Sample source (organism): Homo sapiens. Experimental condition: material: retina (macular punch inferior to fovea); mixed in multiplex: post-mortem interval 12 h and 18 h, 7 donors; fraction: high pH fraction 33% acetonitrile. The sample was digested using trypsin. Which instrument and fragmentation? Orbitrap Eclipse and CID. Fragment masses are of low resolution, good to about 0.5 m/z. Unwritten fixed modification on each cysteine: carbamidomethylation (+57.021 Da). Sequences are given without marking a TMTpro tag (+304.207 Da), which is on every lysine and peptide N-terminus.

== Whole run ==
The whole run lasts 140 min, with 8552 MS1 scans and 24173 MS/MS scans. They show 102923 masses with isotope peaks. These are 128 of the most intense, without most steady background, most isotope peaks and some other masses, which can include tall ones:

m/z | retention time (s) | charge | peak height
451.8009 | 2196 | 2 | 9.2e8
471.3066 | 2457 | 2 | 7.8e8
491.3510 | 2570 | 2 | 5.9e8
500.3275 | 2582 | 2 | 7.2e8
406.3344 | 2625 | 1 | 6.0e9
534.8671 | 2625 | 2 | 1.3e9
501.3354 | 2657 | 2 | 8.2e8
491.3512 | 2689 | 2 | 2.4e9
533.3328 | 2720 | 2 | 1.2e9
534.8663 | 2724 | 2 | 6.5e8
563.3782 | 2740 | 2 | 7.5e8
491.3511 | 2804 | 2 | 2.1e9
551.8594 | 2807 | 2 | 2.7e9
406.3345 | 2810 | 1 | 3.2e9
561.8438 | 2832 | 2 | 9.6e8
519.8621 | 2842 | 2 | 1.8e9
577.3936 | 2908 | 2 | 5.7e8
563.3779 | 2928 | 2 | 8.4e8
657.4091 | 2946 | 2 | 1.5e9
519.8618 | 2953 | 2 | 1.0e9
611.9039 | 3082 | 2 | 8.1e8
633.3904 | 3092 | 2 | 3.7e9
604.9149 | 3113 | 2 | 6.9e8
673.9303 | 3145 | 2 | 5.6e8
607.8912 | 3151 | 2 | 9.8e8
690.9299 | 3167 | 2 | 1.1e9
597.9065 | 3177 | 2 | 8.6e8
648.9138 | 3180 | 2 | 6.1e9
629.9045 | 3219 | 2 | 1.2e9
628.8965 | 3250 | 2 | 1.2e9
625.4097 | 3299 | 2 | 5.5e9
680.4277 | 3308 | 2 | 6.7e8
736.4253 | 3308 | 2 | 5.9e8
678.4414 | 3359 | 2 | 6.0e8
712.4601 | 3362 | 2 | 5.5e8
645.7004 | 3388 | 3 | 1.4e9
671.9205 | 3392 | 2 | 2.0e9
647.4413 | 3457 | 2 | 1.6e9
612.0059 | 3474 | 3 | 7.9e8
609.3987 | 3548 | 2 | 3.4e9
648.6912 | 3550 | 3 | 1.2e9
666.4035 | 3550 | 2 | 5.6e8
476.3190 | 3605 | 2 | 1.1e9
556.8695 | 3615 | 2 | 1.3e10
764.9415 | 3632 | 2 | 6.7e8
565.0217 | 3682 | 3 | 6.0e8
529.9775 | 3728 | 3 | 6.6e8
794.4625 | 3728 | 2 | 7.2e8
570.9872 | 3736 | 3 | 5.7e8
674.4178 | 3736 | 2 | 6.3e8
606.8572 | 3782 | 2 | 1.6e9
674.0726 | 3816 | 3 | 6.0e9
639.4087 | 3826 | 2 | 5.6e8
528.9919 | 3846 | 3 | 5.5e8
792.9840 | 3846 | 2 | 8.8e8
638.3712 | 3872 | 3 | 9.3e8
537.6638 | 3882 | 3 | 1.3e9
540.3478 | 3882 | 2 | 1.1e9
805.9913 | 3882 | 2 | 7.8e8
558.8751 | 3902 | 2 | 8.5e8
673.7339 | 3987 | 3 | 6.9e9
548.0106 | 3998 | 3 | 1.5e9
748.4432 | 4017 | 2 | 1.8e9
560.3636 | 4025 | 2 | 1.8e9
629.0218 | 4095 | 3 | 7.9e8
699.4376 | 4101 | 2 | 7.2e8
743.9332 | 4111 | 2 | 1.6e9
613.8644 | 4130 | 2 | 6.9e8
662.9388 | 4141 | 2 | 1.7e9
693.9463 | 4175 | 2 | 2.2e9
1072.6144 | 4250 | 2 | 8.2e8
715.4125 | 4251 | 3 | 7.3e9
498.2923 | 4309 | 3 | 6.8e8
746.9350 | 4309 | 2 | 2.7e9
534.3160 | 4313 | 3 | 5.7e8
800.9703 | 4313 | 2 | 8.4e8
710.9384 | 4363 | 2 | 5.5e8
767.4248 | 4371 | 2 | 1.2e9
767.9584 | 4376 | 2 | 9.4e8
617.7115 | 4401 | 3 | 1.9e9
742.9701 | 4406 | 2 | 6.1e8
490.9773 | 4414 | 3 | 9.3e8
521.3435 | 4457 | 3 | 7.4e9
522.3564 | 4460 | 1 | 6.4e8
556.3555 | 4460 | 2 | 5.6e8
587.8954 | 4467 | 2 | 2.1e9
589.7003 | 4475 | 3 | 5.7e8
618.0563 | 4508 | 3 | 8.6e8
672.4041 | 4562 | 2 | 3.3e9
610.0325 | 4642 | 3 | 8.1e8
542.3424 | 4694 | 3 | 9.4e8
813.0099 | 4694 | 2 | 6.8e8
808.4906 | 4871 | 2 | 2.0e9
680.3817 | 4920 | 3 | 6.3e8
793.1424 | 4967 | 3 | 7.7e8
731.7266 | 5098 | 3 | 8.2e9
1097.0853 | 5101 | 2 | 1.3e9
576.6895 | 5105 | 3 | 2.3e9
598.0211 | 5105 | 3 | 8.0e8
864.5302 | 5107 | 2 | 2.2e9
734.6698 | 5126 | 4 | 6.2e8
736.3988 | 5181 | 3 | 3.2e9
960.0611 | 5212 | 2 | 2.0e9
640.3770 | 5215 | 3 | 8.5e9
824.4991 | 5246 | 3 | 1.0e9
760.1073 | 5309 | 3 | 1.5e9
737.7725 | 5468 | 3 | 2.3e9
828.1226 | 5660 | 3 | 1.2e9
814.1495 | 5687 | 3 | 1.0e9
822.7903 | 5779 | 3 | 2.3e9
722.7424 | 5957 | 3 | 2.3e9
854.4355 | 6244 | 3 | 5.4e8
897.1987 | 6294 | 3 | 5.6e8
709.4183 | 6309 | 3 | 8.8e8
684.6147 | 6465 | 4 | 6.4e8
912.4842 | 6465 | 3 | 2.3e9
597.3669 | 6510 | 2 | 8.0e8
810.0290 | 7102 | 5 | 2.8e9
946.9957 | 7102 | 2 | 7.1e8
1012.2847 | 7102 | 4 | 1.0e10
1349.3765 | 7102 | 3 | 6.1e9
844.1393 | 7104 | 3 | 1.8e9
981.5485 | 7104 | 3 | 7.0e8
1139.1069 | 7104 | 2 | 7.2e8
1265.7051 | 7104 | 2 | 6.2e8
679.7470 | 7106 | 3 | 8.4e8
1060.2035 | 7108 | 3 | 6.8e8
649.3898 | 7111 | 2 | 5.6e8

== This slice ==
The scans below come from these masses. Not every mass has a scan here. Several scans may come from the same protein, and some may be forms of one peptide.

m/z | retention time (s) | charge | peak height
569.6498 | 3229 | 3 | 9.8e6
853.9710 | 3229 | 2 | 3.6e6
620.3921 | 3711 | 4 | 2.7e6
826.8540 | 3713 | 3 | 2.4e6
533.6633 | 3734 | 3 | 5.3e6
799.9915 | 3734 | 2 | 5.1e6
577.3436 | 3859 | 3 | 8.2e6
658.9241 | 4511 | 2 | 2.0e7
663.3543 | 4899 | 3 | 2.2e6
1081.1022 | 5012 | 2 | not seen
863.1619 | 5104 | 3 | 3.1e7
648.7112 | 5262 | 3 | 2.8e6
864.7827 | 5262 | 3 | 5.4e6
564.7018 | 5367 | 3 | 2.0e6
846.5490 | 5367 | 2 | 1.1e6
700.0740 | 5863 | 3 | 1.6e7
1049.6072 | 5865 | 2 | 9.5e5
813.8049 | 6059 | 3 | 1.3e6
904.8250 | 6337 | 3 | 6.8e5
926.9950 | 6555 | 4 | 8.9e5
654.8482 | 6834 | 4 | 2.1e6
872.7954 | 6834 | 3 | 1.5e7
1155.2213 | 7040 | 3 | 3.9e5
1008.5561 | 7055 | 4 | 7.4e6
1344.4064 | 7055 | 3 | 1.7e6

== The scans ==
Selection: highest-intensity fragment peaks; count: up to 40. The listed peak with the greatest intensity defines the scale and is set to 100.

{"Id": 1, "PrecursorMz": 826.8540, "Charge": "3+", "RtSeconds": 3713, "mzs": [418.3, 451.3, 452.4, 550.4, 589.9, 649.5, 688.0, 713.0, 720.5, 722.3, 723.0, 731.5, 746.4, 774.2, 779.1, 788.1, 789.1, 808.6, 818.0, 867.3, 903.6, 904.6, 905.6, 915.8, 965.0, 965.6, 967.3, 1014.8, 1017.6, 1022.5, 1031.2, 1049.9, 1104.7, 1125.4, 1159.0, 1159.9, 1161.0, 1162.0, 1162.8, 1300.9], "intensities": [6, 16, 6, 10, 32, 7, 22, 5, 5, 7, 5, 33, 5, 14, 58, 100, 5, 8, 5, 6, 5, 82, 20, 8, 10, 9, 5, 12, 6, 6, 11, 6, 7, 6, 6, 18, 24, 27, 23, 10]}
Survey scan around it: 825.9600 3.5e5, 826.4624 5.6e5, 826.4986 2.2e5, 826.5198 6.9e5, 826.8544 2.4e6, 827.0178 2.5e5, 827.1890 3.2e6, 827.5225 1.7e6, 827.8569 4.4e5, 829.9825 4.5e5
Rank 1: IQAEKPVSIPSAVVK (99%)
Identified fragments: 451.3: y1; 550.4: y2; 649.5: y3; 720.5: y4; 904.6: y6; 1017.6: y7; 1104.7: y8; 1300.9: y10; 867.3: y11++; 967.3: y13++; 1031.2: y14++; 418.3: b1; 746.4: b4; 589.9: b5++; 731.5: b8++; 788.1: b9++; 915.8: b12++; 965.0: b13++; 1014.8: b14++; 779.1: b9-H2O++; 688.0: b7++ or y14+++; 452.4: y1 isotope; 905.6: y6 isotope

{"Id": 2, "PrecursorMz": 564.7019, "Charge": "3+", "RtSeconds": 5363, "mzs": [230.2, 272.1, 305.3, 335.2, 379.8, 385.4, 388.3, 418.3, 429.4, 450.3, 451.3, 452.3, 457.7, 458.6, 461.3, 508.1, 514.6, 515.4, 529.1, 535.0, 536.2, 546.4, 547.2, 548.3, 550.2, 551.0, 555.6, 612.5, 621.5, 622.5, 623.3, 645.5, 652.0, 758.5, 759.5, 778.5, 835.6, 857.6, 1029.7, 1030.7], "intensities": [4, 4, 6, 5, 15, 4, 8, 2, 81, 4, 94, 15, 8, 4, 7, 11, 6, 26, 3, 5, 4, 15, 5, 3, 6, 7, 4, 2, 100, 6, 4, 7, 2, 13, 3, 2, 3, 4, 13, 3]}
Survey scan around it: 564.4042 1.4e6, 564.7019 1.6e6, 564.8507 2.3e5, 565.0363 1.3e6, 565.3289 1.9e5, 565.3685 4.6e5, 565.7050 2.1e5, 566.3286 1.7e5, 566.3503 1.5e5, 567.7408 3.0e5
Rank 1: LQVLVGDVLK (99%)
Identified fragments: 451.3: y1; 778.5: y4; 835.6: y5; 546.4: b2; 758.5: b4; 379.8: b4++; 857.6: b5; 429.4: b5++; 457.7: b6++; 1029.7: b7; 621.5: b9++; 612.5: b9-H2O++; 515.4: b7++ or y7-H2O++; 452.3: y1 isotope; 547.2: b2 isotope; 759.5: b4 isotope

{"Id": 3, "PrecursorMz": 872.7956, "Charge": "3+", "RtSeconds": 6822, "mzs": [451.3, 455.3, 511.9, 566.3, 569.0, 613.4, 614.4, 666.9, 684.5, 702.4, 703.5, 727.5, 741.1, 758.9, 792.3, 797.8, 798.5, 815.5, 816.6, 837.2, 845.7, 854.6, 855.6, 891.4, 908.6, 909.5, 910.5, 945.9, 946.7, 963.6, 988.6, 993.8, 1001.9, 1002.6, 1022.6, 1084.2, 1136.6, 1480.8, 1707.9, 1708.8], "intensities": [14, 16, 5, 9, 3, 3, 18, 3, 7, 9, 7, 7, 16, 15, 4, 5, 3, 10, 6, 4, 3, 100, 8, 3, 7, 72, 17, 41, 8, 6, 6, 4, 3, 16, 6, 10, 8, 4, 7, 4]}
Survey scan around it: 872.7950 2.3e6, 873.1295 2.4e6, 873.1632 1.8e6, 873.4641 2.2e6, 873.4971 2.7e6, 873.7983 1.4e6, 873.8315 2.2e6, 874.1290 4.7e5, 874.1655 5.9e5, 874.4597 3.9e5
Rank 1: WLVLFCDEINLPDMDK (99%)
Identified fragments: 451.3: y1; 566.3: y2; 909.5: y5; 455.3: y5++; 1022.6: y6; 511.9: y6++; 1136.6: y7; 569.0: y7++; 703.5: b3; 816.6: b4; 963.6: b5; 684.5: b8++; 1480.8: b9; 741.1: b9++; 797.8: b10++; 1707.9: b11; 854.6: b11++; 891.4: y5-H2O; 798.5: b4-H2O; 845.7: b11-H2O++; 910.5: y5 isotope; 1708.8: b11 isotope

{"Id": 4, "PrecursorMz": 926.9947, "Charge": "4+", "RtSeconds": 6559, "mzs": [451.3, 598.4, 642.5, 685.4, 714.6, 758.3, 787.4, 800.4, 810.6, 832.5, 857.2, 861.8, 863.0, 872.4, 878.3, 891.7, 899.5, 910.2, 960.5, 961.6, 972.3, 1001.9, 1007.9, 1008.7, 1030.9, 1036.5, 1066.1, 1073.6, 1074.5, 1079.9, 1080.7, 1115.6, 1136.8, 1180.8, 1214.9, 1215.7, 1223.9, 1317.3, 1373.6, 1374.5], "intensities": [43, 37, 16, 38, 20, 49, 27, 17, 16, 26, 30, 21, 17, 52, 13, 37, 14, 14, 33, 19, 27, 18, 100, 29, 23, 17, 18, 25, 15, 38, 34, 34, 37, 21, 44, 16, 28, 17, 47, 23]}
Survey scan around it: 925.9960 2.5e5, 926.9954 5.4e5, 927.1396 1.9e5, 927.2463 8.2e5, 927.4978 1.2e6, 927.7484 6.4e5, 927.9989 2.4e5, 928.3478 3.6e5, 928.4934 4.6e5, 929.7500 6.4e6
Rank 1: KIDLDSDGFLTESELSSWIQM[Oxidation]SFK (99%)
Identified fragments: 451.3: y1; 598.4: y2; 685.4: y3; 832.5: y4; 960.5: y5; 1073.6: y6; 800.4: b9++; 857.2: b10++; 972.3: b12++; 1079.9: b14++; 1136.8: b15++; 1223.9: b17++; 1373.6: b19++; 1214.9: b17-H2O++; 961.6: y5 isotope; 1074.5: y6 isotope

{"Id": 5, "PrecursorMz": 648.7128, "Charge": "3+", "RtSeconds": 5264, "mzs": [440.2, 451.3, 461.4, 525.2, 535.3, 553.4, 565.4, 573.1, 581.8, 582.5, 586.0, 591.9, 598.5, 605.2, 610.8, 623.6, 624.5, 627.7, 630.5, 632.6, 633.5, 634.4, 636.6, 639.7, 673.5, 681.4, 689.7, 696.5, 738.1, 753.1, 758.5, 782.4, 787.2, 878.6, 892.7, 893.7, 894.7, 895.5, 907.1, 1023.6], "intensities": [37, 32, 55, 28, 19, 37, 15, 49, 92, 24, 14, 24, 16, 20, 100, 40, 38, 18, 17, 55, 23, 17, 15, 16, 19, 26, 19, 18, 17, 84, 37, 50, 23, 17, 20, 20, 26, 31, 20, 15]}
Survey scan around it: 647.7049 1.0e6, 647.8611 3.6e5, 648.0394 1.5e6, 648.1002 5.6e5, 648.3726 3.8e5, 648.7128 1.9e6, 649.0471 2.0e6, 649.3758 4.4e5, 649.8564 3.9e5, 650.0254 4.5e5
Rank 1: VLQLYQITQINHGL (99%)
Identified fragments: 440.2: y4; 553.4: y5; 681.4: y6; 782.4: y7; 895.5: y8; 1023.6: y9; 758.5: b4; 581.8: b7++; 632.6: b8++; 696.5: b9++; 753.1: b10++; 878.6: b12++; 907.1: b13++; 535.3: y5-H2O; 573.1: b7-H2O++; 623.6: b8-H2O++

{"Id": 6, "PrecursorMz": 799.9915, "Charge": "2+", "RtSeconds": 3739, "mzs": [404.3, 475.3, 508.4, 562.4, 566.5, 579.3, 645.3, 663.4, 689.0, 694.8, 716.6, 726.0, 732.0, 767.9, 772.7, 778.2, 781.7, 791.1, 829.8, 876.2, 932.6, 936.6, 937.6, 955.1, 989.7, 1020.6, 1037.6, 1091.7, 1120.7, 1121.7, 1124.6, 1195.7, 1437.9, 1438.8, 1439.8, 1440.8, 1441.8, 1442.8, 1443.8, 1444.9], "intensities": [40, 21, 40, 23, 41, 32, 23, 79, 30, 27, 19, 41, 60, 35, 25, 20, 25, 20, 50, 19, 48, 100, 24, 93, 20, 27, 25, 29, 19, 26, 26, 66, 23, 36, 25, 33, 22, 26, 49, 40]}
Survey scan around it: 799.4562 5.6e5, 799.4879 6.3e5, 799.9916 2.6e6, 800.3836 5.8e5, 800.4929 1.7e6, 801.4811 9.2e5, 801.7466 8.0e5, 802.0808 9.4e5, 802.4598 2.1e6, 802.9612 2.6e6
Rank 1: VASTPFLAGK (99%)
Identified fragments: 508.4: y2; 579.3: y3; 936.6: y6; 1037.6: y7; 1124.6: y8; 1195.7: y9; 404.3: b1; 475.3: b2; 562.4: b3; 663.4: b4; 1020.6: b7; 1091.7: b8; 645.3: b4-H2O; 791.1: precursor-H2O++; 937.6: y6 isotope

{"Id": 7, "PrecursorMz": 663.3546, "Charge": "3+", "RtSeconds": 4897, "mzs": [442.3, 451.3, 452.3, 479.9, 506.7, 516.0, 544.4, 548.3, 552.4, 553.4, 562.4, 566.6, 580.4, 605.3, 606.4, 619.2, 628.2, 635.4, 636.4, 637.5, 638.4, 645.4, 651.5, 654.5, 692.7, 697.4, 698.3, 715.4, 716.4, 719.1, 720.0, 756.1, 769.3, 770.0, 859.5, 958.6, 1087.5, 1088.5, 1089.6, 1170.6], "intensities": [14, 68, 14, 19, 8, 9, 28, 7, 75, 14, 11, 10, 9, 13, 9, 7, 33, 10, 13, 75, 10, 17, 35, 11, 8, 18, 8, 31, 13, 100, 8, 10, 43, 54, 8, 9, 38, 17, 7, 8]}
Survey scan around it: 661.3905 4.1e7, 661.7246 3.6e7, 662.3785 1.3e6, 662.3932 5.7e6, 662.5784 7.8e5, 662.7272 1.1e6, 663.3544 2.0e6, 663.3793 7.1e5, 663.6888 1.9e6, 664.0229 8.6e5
Rank 1: YPYMVEWYTK (99%)
Identified fragments: 451.3: y1; 552.4: y2; 715.4: y3; 516.0: y5++; 859.5: b4; 958.6: b5; 479.9: b5++; 1087.5: b6; 544.4: b6++; 637.5: b7++; 719.1: b8++; 769.3: b9++; 697.4: y3-H2O; 506.7: y5-H2O++; 548.3: b2-NH3; 628.2: b7-H2O++; 452.3: y1 isotope; 553.4: y2 isotope; 716.4: y3 isotope; 1088.5: b6 isotope

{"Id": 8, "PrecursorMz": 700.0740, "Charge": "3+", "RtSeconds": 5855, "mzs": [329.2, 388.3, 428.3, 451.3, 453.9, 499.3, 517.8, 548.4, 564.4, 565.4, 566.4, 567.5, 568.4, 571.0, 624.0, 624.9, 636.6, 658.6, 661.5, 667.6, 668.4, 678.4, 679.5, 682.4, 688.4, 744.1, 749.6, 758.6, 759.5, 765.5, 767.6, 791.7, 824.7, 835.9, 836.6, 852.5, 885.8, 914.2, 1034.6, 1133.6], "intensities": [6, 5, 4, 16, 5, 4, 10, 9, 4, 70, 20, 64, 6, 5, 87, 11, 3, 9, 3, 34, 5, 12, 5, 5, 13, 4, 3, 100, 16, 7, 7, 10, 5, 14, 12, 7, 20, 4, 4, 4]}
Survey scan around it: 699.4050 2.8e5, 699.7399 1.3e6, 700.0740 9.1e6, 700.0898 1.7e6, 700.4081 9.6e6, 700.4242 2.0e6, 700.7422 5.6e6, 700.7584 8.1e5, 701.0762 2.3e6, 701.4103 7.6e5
Rank 1: LVEMEQVLSSLNK (99%)
Identified fragments: 451.3: y1; 565.4: y2; 678.4: y3; 765.5: y4; 852.5: y5; 791.7: y11++; 1034.6: b6; 517.8: b6++; 1133.6: b7; 567.5: b7++; 624.0: b8++; 667.6: b9++; 767.6: b11++; 824.7: b12++; 548.4: y2-NH3; 499.3: b2-H2O; 658.6: b9-H2O++; 758.6: b11-H2O++; 566.4: y2 isotope; 679.5: y3 isotope

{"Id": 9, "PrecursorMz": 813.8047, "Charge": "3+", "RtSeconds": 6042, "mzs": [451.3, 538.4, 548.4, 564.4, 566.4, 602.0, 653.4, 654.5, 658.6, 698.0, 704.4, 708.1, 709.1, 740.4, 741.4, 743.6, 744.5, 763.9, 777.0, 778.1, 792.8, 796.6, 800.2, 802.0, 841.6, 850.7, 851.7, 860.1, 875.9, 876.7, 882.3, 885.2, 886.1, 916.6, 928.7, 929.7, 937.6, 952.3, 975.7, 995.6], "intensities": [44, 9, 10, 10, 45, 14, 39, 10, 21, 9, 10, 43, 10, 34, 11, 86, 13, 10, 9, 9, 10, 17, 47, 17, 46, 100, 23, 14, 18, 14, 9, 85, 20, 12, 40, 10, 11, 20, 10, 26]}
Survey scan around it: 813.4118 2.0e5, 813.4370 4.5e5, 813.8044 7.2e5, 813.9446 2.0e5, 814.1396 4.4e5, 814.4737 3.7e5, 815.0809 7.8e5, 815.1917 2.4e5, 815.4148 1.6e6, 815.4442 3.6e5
Rank 1: LGPPQIYELVALTSSDK (90%)
Identified fragments: 451.3: y1; 566.4: y2; 653.4: y3; 740.4: y4; 602.0: b8++; 658.6: b9++; 708.1: b10++; 743.6: b11++; 800.2: b12++; 850.7: b13++; 548.4: y2-H2O; 928.7: b15-H2O++; 841.6: y5 or b13-H2O++; 937.6: b15++ or y6-NH3; 654.5: y3 isotope; 741.4: y4 isotope

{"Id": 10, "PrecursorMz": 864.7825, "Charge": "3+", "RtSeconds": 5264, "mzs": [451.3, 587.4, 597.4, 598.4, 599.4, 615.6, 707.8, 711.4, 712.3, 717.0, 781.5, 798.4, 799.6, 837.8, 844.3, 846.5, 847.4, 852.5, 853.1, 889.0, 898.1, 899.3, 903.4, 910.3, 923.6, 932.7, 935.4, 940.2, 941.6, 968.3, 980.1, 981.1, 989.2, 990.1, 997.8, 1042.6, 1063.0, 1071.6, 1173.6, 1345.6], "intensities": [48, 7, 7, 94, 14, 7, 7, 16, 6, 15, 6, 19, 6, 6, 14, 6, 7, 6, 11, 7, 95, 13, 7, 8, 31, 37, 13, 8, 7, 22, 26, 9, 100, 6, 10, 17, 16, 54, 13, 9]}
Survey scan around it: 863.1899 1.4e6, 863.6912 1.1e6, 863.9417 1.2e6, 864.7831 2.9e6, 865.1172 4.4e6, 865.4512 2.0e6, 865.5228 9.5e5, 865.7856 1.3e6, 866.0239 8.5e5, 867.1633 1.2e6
Rank 1: LTGGYM[Oxidation]VMGDSFNTSLFK (95%)
Identified fragments: 451.3: y1; 598.4: y2; 711.4: y3; 798.4: y4; 1042.6: b7; 1173.6: b8; 1345.6: b10; 717.0: b11++; 847.4: b13++; 898.1: b14++; 941.6: b15++; 997.8: b16++; 1071.6: b17++; 707.8: b11-H2O++; 889.0: b14-H2O++; 932.7: b15-H2O++; 989.2: b16-H2O++; 599.4: y2 isotope; 712.3: y3 isotope; 799.6: y4 isotope

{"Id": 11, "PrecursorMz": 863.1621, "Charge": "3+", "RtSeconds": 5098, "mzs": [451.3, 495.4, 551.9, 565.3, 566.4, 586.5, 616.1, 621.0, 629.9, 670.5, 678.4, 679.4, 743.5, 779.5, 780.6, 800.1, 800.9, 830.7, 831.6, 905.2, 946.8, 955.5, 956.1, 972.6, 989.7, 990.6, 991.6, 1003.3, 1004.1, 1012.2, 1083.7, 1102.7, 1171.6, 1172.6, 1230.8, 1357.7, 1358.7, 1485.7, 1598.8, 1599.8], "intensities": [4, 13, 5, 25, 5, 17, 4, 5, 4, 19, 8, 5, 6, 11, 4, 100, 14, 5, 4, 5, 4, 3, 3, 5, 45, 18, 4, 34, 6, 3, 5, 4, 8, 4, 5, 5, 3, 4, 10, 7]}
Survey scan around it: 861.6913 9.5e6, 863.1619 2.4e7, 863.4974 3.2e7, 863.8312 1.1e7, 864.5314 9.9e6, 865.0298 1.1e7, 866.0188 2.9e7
Rank 1: YGGTFQNVSVQLPITLNK (99%)
Identified fragments: 451.3: y1; 565.3: y2; 678.4: y3; 779.5: y4; 989.7: y6; 495.4: y6++; 1102.7: y7; 551.9: y7++; 1230.8: y8; 616.1: y8++; 1171.6: b8; 586.5: b8++; 629.9: b9++; 1357.7: b10; 1485.7: b11; 743.5: b11++; 1598.8: b12; 800.1: b12++; 905.2: b14++; 955.5: b15++; 1012.2: b16++; 972.6: y6-NH3; 621.0: b9-H2O++; 670.5: b10-H2O++; 1003.3: y15++ or b16-H2O++; 566.4: y2 isotope; 780.6: y4 isotope; 990.6: y6 isotope; 1172.6: b8 isotope; 1358.7: b10 isotope; 1599.8: b12 isotope

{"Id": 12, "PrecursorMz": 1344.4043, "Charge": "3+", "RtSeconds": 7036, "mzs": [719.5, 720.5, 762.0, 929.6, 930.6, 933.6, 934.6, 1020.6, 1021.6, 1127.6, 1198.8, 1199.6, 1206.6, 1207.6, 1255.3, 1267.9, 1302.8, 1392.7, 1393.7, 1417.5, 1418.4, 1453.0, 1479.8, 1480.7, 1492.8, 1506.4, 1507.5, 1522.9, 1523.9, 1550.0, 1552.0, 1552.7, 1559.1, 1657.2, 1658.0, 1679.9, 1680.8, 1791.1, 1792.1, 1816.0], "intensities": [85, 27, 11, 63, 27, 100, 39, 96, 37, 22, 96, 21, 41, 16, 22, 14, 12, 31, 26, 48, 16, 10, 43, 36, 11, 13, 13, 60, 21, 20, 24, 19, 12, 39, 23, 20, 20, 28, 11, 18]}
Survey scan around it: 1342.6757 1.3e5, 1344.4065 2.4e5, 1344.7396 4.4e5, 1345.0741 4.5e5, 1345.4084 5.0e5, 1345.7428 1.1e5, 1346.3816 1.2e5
Rank 1: ITTVPLPTAPNIPIIDYEVSISGEWSPWQAK (90%)
Identified fragments: 933.6: y5; 1020.6: y6; 1206.6: y7; 1392.7: y9; 1479.8: y10; 1679.9: y12; 1255.3: y19++; 1417.5: y22++; 1453.0: y23++; 1552.0: y25++; 1657.2: y27++; 719.5: b4; 929.6: b6; 1198.8: b9; 1522.9: b12; 762.0: b12++; 1506.4: b25++; 1550.0: b26++; 1791.1: b30++; 1302.8: y20-H2O++; 1127.6: b8 or b18++; 1267.9: b21-H2O++ or a10; 720.5: b4 isotope; 930.6: b6 isotope; 934.6: y5 isotope; 1021.6: y6 isotope; 1199.6: b9 isotope; 1207.6: y7 isotope; 1393.7: y9 isotope; 1480.7: y10 isotope; 1523.9: b12 isotope; 1680.8: y12 isotope

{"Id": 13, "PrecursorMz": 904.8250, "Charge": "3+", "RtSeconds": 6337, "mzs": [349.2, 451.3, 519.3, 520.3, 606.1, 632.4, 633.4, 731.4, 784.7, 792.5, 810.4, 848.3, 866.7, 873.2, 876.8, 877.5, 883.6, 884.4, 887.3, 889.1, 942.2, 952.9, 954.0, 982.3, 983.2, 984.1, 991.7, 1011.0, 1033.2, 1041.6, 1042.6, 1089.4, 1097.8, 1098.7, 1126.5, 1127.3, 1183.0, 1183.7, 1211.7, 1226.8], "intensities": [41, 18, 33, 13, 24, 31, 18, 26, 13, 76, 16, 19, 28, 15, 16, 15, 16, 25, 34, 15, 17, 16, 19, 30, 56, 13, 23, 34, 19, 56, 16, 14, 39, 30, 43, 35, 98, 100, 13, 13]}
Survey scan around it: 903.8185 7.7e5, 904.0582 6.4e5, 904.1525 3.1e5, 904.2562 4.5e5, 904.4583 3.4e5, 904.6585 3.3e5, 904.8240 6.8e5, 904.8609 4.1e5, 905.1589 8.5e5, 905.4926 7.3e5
Rank 1: MFAGVSSIILNEDNSVVLGISSR (90%)
Identified fragments: 349.2: y3; 519.3: y5; 632.4: y6; 731.4: y7; 810.4: b5; 942.2: b15++; 991.7: b16++; 1097.8: b18++; 1126.5: b19++; 1183.0: b20++; 520.3: y5 isotope

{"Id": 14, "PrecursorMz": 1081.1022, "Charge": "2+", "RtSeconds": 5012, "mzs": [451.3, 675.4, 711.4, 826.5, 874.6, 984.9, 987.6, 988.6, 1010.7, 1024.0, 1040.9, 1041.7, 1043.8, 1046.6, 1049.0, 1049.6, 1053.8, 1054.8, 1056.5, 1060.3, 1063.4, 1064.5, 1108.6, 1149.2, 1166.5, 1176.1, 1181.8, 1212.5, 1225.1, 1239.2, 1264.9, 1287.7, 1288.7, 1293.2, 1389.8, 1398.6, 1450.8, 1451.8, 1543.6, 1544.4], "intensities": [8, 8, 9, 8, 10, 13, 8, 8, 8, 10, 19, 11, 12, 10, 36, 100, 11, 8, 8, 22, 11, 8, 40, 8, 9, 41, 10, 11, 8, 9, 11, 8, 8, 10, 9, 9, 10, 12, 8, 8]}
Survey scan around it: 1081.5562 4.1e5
Rank 1: WAIAQLNYADM[Oxidation]LK (99%)
Identified fragments: 451.3: y1; 711.4: y3; 826.5: y4; 1287.7: y8; 675.4: b3; 874.6: b5; 987.6: b6; 1264.9: b8; 1450.8: b10; 1288.7: y8 isotope

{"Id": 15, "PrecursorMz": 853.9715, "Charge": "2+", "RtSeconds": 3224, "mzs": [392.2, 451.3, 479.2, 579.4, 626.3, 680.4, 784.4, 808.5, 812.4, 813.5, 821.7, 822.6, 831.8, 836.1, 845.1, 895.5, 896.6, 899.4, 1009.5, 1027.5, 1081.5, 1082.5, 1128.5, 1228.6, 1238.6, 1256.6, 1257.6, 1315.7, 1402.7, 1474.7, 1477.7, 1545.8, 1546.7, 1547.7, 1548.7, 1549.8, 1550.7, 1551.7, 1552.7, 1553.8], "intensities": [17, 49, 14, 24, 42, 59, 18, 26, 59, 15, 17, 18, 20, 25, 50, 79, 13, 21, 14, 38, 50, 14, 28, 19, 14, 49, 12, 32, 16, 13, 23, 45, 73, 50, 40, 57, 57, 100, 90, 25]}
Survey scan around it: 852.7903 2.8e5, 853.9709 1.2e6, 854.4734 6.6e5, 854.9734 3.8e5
Rank 1: SSFWSQTQK (99%)
Identified fragments: 579.4: y2; 680.4: y3; 808.5: y4; 895.5: y5; 1081.5: y6; 1228.6: y7; 1315.7: y8; 392.2: b1; 479.2: b2; 626.3: b3; 812.4: b4; 899.4: b5; 1027.5: b6; 1128.5: b7; 1256.6: b8; 1009.5: b6-H2O; 1238.6: b8-H2O; 784.4: a4; 451.3: y1 or a2; 845.1: precursor-H2O++; 813.5: b4 isotope; 896.6: y5 isotope; 1082.5: y6 isotope; 1257.6: b8 isotope

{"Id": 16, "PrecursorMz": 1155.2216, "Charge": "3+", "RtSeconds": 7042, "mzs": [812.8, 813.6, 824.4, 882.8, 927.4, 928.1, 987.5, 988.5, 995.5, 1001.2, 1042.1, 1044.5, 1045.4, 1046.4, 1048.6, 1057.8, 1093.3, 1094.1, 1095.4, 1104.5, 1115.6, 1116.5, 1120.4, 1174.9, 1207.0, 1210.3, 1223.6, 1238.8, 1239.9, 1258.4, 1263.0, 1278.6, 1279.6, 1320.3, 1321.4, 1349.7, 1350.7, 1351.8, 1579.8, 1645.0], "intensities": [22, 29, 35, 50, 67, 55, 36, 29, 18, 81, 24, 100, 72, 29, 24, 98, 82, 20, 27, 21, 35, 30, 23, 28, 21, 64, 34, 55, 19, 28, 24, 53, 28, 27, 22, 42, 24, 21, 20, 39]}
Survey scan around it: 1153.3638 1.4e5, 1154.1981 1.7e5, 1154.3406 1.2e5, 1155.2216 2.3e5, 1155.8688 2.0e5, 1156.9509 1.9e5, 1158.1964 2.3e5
Rank 1: NQM[Oxidation]STIAGDCLLSAAFIAYAGYFDQQMR isolated at M+1 (90%)
Identified fragments: 824.4: y6; 987.5: y7; 1044.5: y8; 1115.6: y9; 1278.6: y10; 1349.7: y11; 995.5: b6; 927.4: b15++; 1001.2: b16++; 1057.8: b17++; 1093.3: b18++; 1174.9: b19++; 1210.3: b20++; 1238.8: b21++; 1320.3: b22++; 1645.0: b27++; 1048.6: b7-H2O or b17-H2O++; 988.5: y7 isotope; 1045.4: y8 isotope; 1116.5: y9 isotope; 1279.6: y10 isotope; 1350.7: y11 isotope

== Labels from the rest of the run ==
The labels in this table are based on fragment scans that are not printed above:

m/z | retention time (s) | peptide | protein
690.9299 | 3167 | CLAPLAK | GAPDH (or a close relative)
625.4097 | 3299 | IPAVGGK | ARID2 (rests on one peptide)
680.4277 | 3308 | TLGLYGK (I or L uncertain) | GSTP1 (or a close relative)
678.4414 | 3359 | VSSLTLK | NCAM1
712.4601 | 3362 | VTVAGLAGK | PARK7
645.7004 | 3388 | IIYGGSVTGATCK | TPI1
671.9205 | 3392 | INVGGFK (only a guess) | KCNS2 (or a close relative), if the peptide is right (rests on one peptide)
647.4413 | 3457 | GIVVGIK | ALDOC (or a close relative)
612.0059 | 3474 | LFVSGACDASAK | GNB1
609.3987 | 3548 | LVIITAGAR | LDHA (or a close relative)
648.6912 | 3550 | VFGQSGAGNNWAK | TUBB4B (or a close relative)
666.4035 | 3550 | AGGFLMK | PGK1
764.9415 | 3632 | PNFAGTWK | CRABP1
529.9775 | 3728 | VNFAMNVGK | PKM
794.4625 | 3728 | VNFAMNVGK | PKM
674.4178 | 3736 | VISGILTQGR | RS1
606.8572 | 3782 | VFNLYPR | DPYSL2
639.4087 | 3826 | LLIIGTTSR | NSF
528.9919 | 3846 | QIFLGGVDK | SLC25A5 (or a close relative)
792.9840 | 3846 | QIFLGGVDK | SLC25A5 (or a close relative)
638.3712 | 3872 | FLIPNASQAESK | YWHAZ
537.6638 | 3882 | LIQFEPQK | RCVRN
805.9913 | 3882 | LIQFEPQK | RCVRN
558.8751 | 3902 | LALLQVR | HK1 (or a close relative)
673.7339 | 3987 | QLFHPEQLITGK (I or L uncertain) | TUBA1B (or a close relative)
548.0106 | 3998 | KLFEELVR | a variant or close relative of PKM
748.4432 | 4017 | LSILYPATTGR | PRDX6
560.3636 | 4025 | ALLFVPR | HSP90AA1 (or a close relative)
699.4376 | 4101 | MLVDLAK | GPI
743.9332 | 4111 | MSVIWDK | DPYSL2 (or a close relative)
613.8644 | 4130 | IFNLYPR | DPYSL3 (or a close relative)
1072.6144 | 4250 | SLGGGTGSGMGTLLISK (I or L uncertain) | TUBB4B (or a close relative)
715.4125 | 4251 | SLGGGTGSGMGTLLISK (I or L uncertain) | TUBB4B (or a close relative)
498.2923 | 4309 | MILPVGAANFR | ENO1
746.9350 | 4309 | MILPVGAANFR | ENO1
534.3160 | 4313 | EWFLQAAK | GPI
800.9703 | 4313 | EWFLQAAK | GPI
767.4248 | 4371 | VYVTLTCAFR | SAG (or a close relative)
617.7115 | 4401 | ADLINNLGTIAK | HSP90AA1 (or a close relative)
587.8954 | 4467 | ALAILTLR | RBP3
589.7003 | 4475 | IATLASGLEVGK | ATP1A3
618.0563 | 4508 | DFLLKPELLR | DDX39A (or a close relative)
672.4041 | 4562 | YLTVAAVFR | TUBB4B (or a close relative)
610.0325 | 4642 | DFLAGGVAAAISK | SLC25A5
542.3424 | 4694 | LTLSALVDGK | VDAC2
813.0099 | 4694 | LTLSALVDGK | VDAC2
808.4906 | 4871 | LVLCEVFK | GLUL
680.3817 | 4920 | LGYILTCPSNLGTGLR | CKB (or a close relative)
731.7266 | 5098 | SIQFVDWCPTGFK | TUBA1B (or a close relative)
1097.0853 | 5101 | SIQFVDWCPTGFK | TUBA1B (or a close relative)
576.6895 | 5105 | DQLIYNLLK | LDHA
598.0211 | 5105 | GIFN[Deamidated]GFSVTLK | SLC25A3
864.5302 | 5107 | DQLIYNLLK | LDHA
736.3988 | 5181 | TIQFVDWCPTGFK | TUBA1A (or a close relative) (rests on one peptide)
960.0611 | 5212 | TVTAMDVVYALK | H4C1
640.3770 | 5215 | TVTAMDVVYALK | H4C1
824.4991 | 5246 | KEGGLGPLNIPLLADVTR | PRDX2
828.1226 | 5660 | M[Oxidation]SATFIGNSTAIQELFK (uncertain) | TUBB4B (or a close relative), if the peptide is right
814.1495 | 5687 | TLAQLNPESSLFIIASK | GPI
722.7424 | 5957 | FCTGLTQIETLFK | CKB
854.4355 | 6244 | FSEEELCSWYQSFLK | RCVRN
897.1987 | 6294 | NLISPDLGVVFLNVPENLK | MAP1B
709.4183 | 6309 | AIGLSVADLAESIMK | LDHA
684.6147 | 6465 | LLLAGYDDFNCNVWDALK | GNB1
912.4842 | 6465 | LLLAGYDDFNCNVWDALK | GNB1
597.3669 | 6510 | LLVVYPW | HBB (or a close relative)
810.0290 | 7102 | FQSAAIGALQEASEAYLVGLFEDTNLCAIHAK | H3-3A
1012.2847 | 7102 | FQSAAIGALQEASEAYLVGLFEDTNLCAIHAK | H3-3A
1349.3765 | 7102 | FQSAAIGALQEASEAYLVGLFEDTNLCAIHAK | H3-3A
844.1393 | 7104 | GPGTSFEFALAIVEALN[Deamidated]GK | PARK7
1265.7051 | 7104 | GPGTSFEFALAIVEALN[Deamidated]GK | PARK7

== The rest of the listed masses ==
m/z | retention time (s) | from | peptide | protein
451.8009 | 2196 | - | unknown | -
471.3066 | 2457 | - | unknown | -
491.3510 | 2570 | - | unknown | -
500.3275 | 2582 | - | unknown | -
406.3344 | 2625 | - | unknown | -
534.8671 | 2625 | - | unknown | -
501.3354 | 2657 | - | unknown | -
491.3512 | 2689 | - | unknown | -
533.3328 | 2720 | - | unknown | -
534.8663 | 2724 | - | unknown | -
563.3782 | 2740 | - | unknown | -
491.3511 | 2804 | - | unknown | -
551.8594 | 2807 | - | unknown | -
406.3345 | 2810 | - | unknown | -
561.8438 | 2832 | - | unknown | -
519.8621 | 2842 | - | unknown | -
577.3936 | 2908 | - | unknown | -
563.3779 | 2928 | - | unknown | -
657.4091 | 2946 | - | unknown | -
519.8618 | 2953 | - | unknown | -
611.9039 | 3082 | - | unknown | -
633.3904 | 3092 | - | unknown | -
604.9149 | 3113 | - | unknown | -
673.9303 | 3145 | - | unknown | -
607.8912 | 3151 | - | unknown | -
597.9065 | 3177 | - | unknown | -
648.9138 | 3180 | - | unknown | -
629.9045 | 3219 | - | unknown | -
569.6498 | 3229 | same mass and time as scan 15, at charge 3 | SSFWSQTQK | ABCA8
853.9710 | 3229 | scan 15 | SSFWSQTQK | ABCA8
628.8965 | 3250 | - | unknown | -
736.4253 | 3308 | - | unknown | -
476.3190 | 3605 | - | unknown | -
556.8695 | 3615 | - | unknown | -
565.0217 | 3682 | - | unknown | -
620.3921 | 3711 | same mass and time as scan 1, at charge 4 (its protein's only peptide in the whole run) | IQAEKPVSIPSAVVK | RTN3 (rests on one peptide)
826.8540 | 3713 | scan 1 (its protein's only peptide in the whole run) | IQAEKPVSIPSAVVK | RTN3 (rests on one peptide)
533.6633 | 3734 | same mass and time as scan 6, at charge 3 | VASTPFLAGK | ABCA8
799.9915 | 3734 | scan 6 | VASTPFLAGK | ABCA8
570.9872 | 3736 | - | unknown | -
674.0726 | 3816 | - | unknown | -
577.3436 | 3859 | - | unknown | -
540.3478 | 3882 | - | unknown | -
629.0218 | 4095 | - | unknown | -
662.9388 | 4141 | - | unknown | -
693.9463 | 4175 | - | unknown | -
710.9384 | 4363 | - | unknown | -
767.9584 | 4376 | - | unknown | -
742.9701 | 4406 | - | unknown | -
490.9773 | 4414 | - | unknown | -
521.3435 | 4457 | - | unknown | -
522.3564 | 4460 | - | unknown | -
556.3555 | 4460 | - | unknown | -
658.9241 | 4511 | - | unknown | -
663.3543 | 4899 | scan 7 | YPYMVEWYTK | NT5C3A
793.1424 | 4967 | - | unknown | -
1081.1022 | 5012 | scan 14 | WAIAQLNYADM[Oxidation]LK | DYNC1H1
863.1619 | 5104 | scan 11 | YGGTFQNVSVQLPITLNK | AP2A2
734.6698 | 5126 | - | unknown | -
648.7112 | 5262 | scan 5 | VLQLYQITQINHGL | DYNC1H1
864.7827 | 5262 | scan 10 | LTGGYM[Oxidation]VMGDSFNTSLFK | SEC23B (or a close relative)
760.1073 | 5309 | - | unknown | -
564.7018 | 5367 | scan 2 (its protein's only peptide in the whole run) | LQVLVGDVLK | DIMT1 (rests on one peptide)
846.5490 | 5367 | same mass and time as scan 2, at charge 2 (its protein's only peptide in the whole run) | LQVLVGDVLK | DIMT1 (rests on one peptide)
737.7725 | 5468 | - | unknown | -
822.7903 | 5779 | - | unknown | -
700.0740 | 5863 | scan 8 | LVEMEQVLSSLNK | ABCA8
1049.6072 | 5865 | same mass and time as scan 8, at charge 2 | LVEMEQVLSSLNK | ABCA8
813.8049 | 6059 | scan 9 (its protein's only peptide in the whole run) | LGPPQIYELVALTSSDK | ARHGEF11 (rests on one peptide)
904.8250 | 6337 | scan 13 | MFAGVSSIILNEDNSVVLGISSR | DYNC1H1
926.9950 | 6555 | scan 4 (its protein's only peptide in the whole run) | KIDLDSDGFLTESELSSWIQM[Oxidation]SFK | RCN2 (rests on one peptide)
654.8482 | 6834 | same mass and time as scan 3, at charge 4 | WLVLFCDEINLPDMDK | DYNC1H1
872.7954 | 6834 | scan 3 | WLVLFCDEINLPDMDK | DYNC1H1
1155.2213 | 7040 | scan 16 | NQM[Oxidation]STIAGDCLLSAAFIAYAGYFDQQMR isolated at M+1 | DYNC1H1
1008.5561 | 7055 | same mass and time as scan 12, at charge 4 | ITTVPLPTAPNIPIIDYEVSISGEWSPWQAK | DYNC1H1
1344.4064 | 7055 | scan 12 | ITTVPLPTAPNIPIIDYEVSISGEWSPWQAK | DYNC1H1
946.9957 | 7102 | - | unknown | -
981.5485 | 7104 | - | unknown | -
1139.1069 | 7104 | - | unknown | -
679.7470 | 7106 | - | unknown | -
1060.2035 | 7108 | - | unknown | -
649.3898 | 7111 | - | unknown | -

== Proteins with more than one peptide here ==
- Scans 3, 5, 12, 13, 14 and 16: 6 peptides of Cytoplasmic dynein 1 heavy chain 1 (DYNC1H1, Q14204). These scans cover residues 1657-1679, 2207-2220, 2521-2551, 2658-2673, 3395-3407 and 3498-3525 of its 4646 residues.
- Scans 6, 8 and 15: 3 peptides of ABC-type organic anion transporter ABCA8 (ABCA8, O94911). These scans cover residues 93-102, 439-447 and 818-830 of its 1621 residues.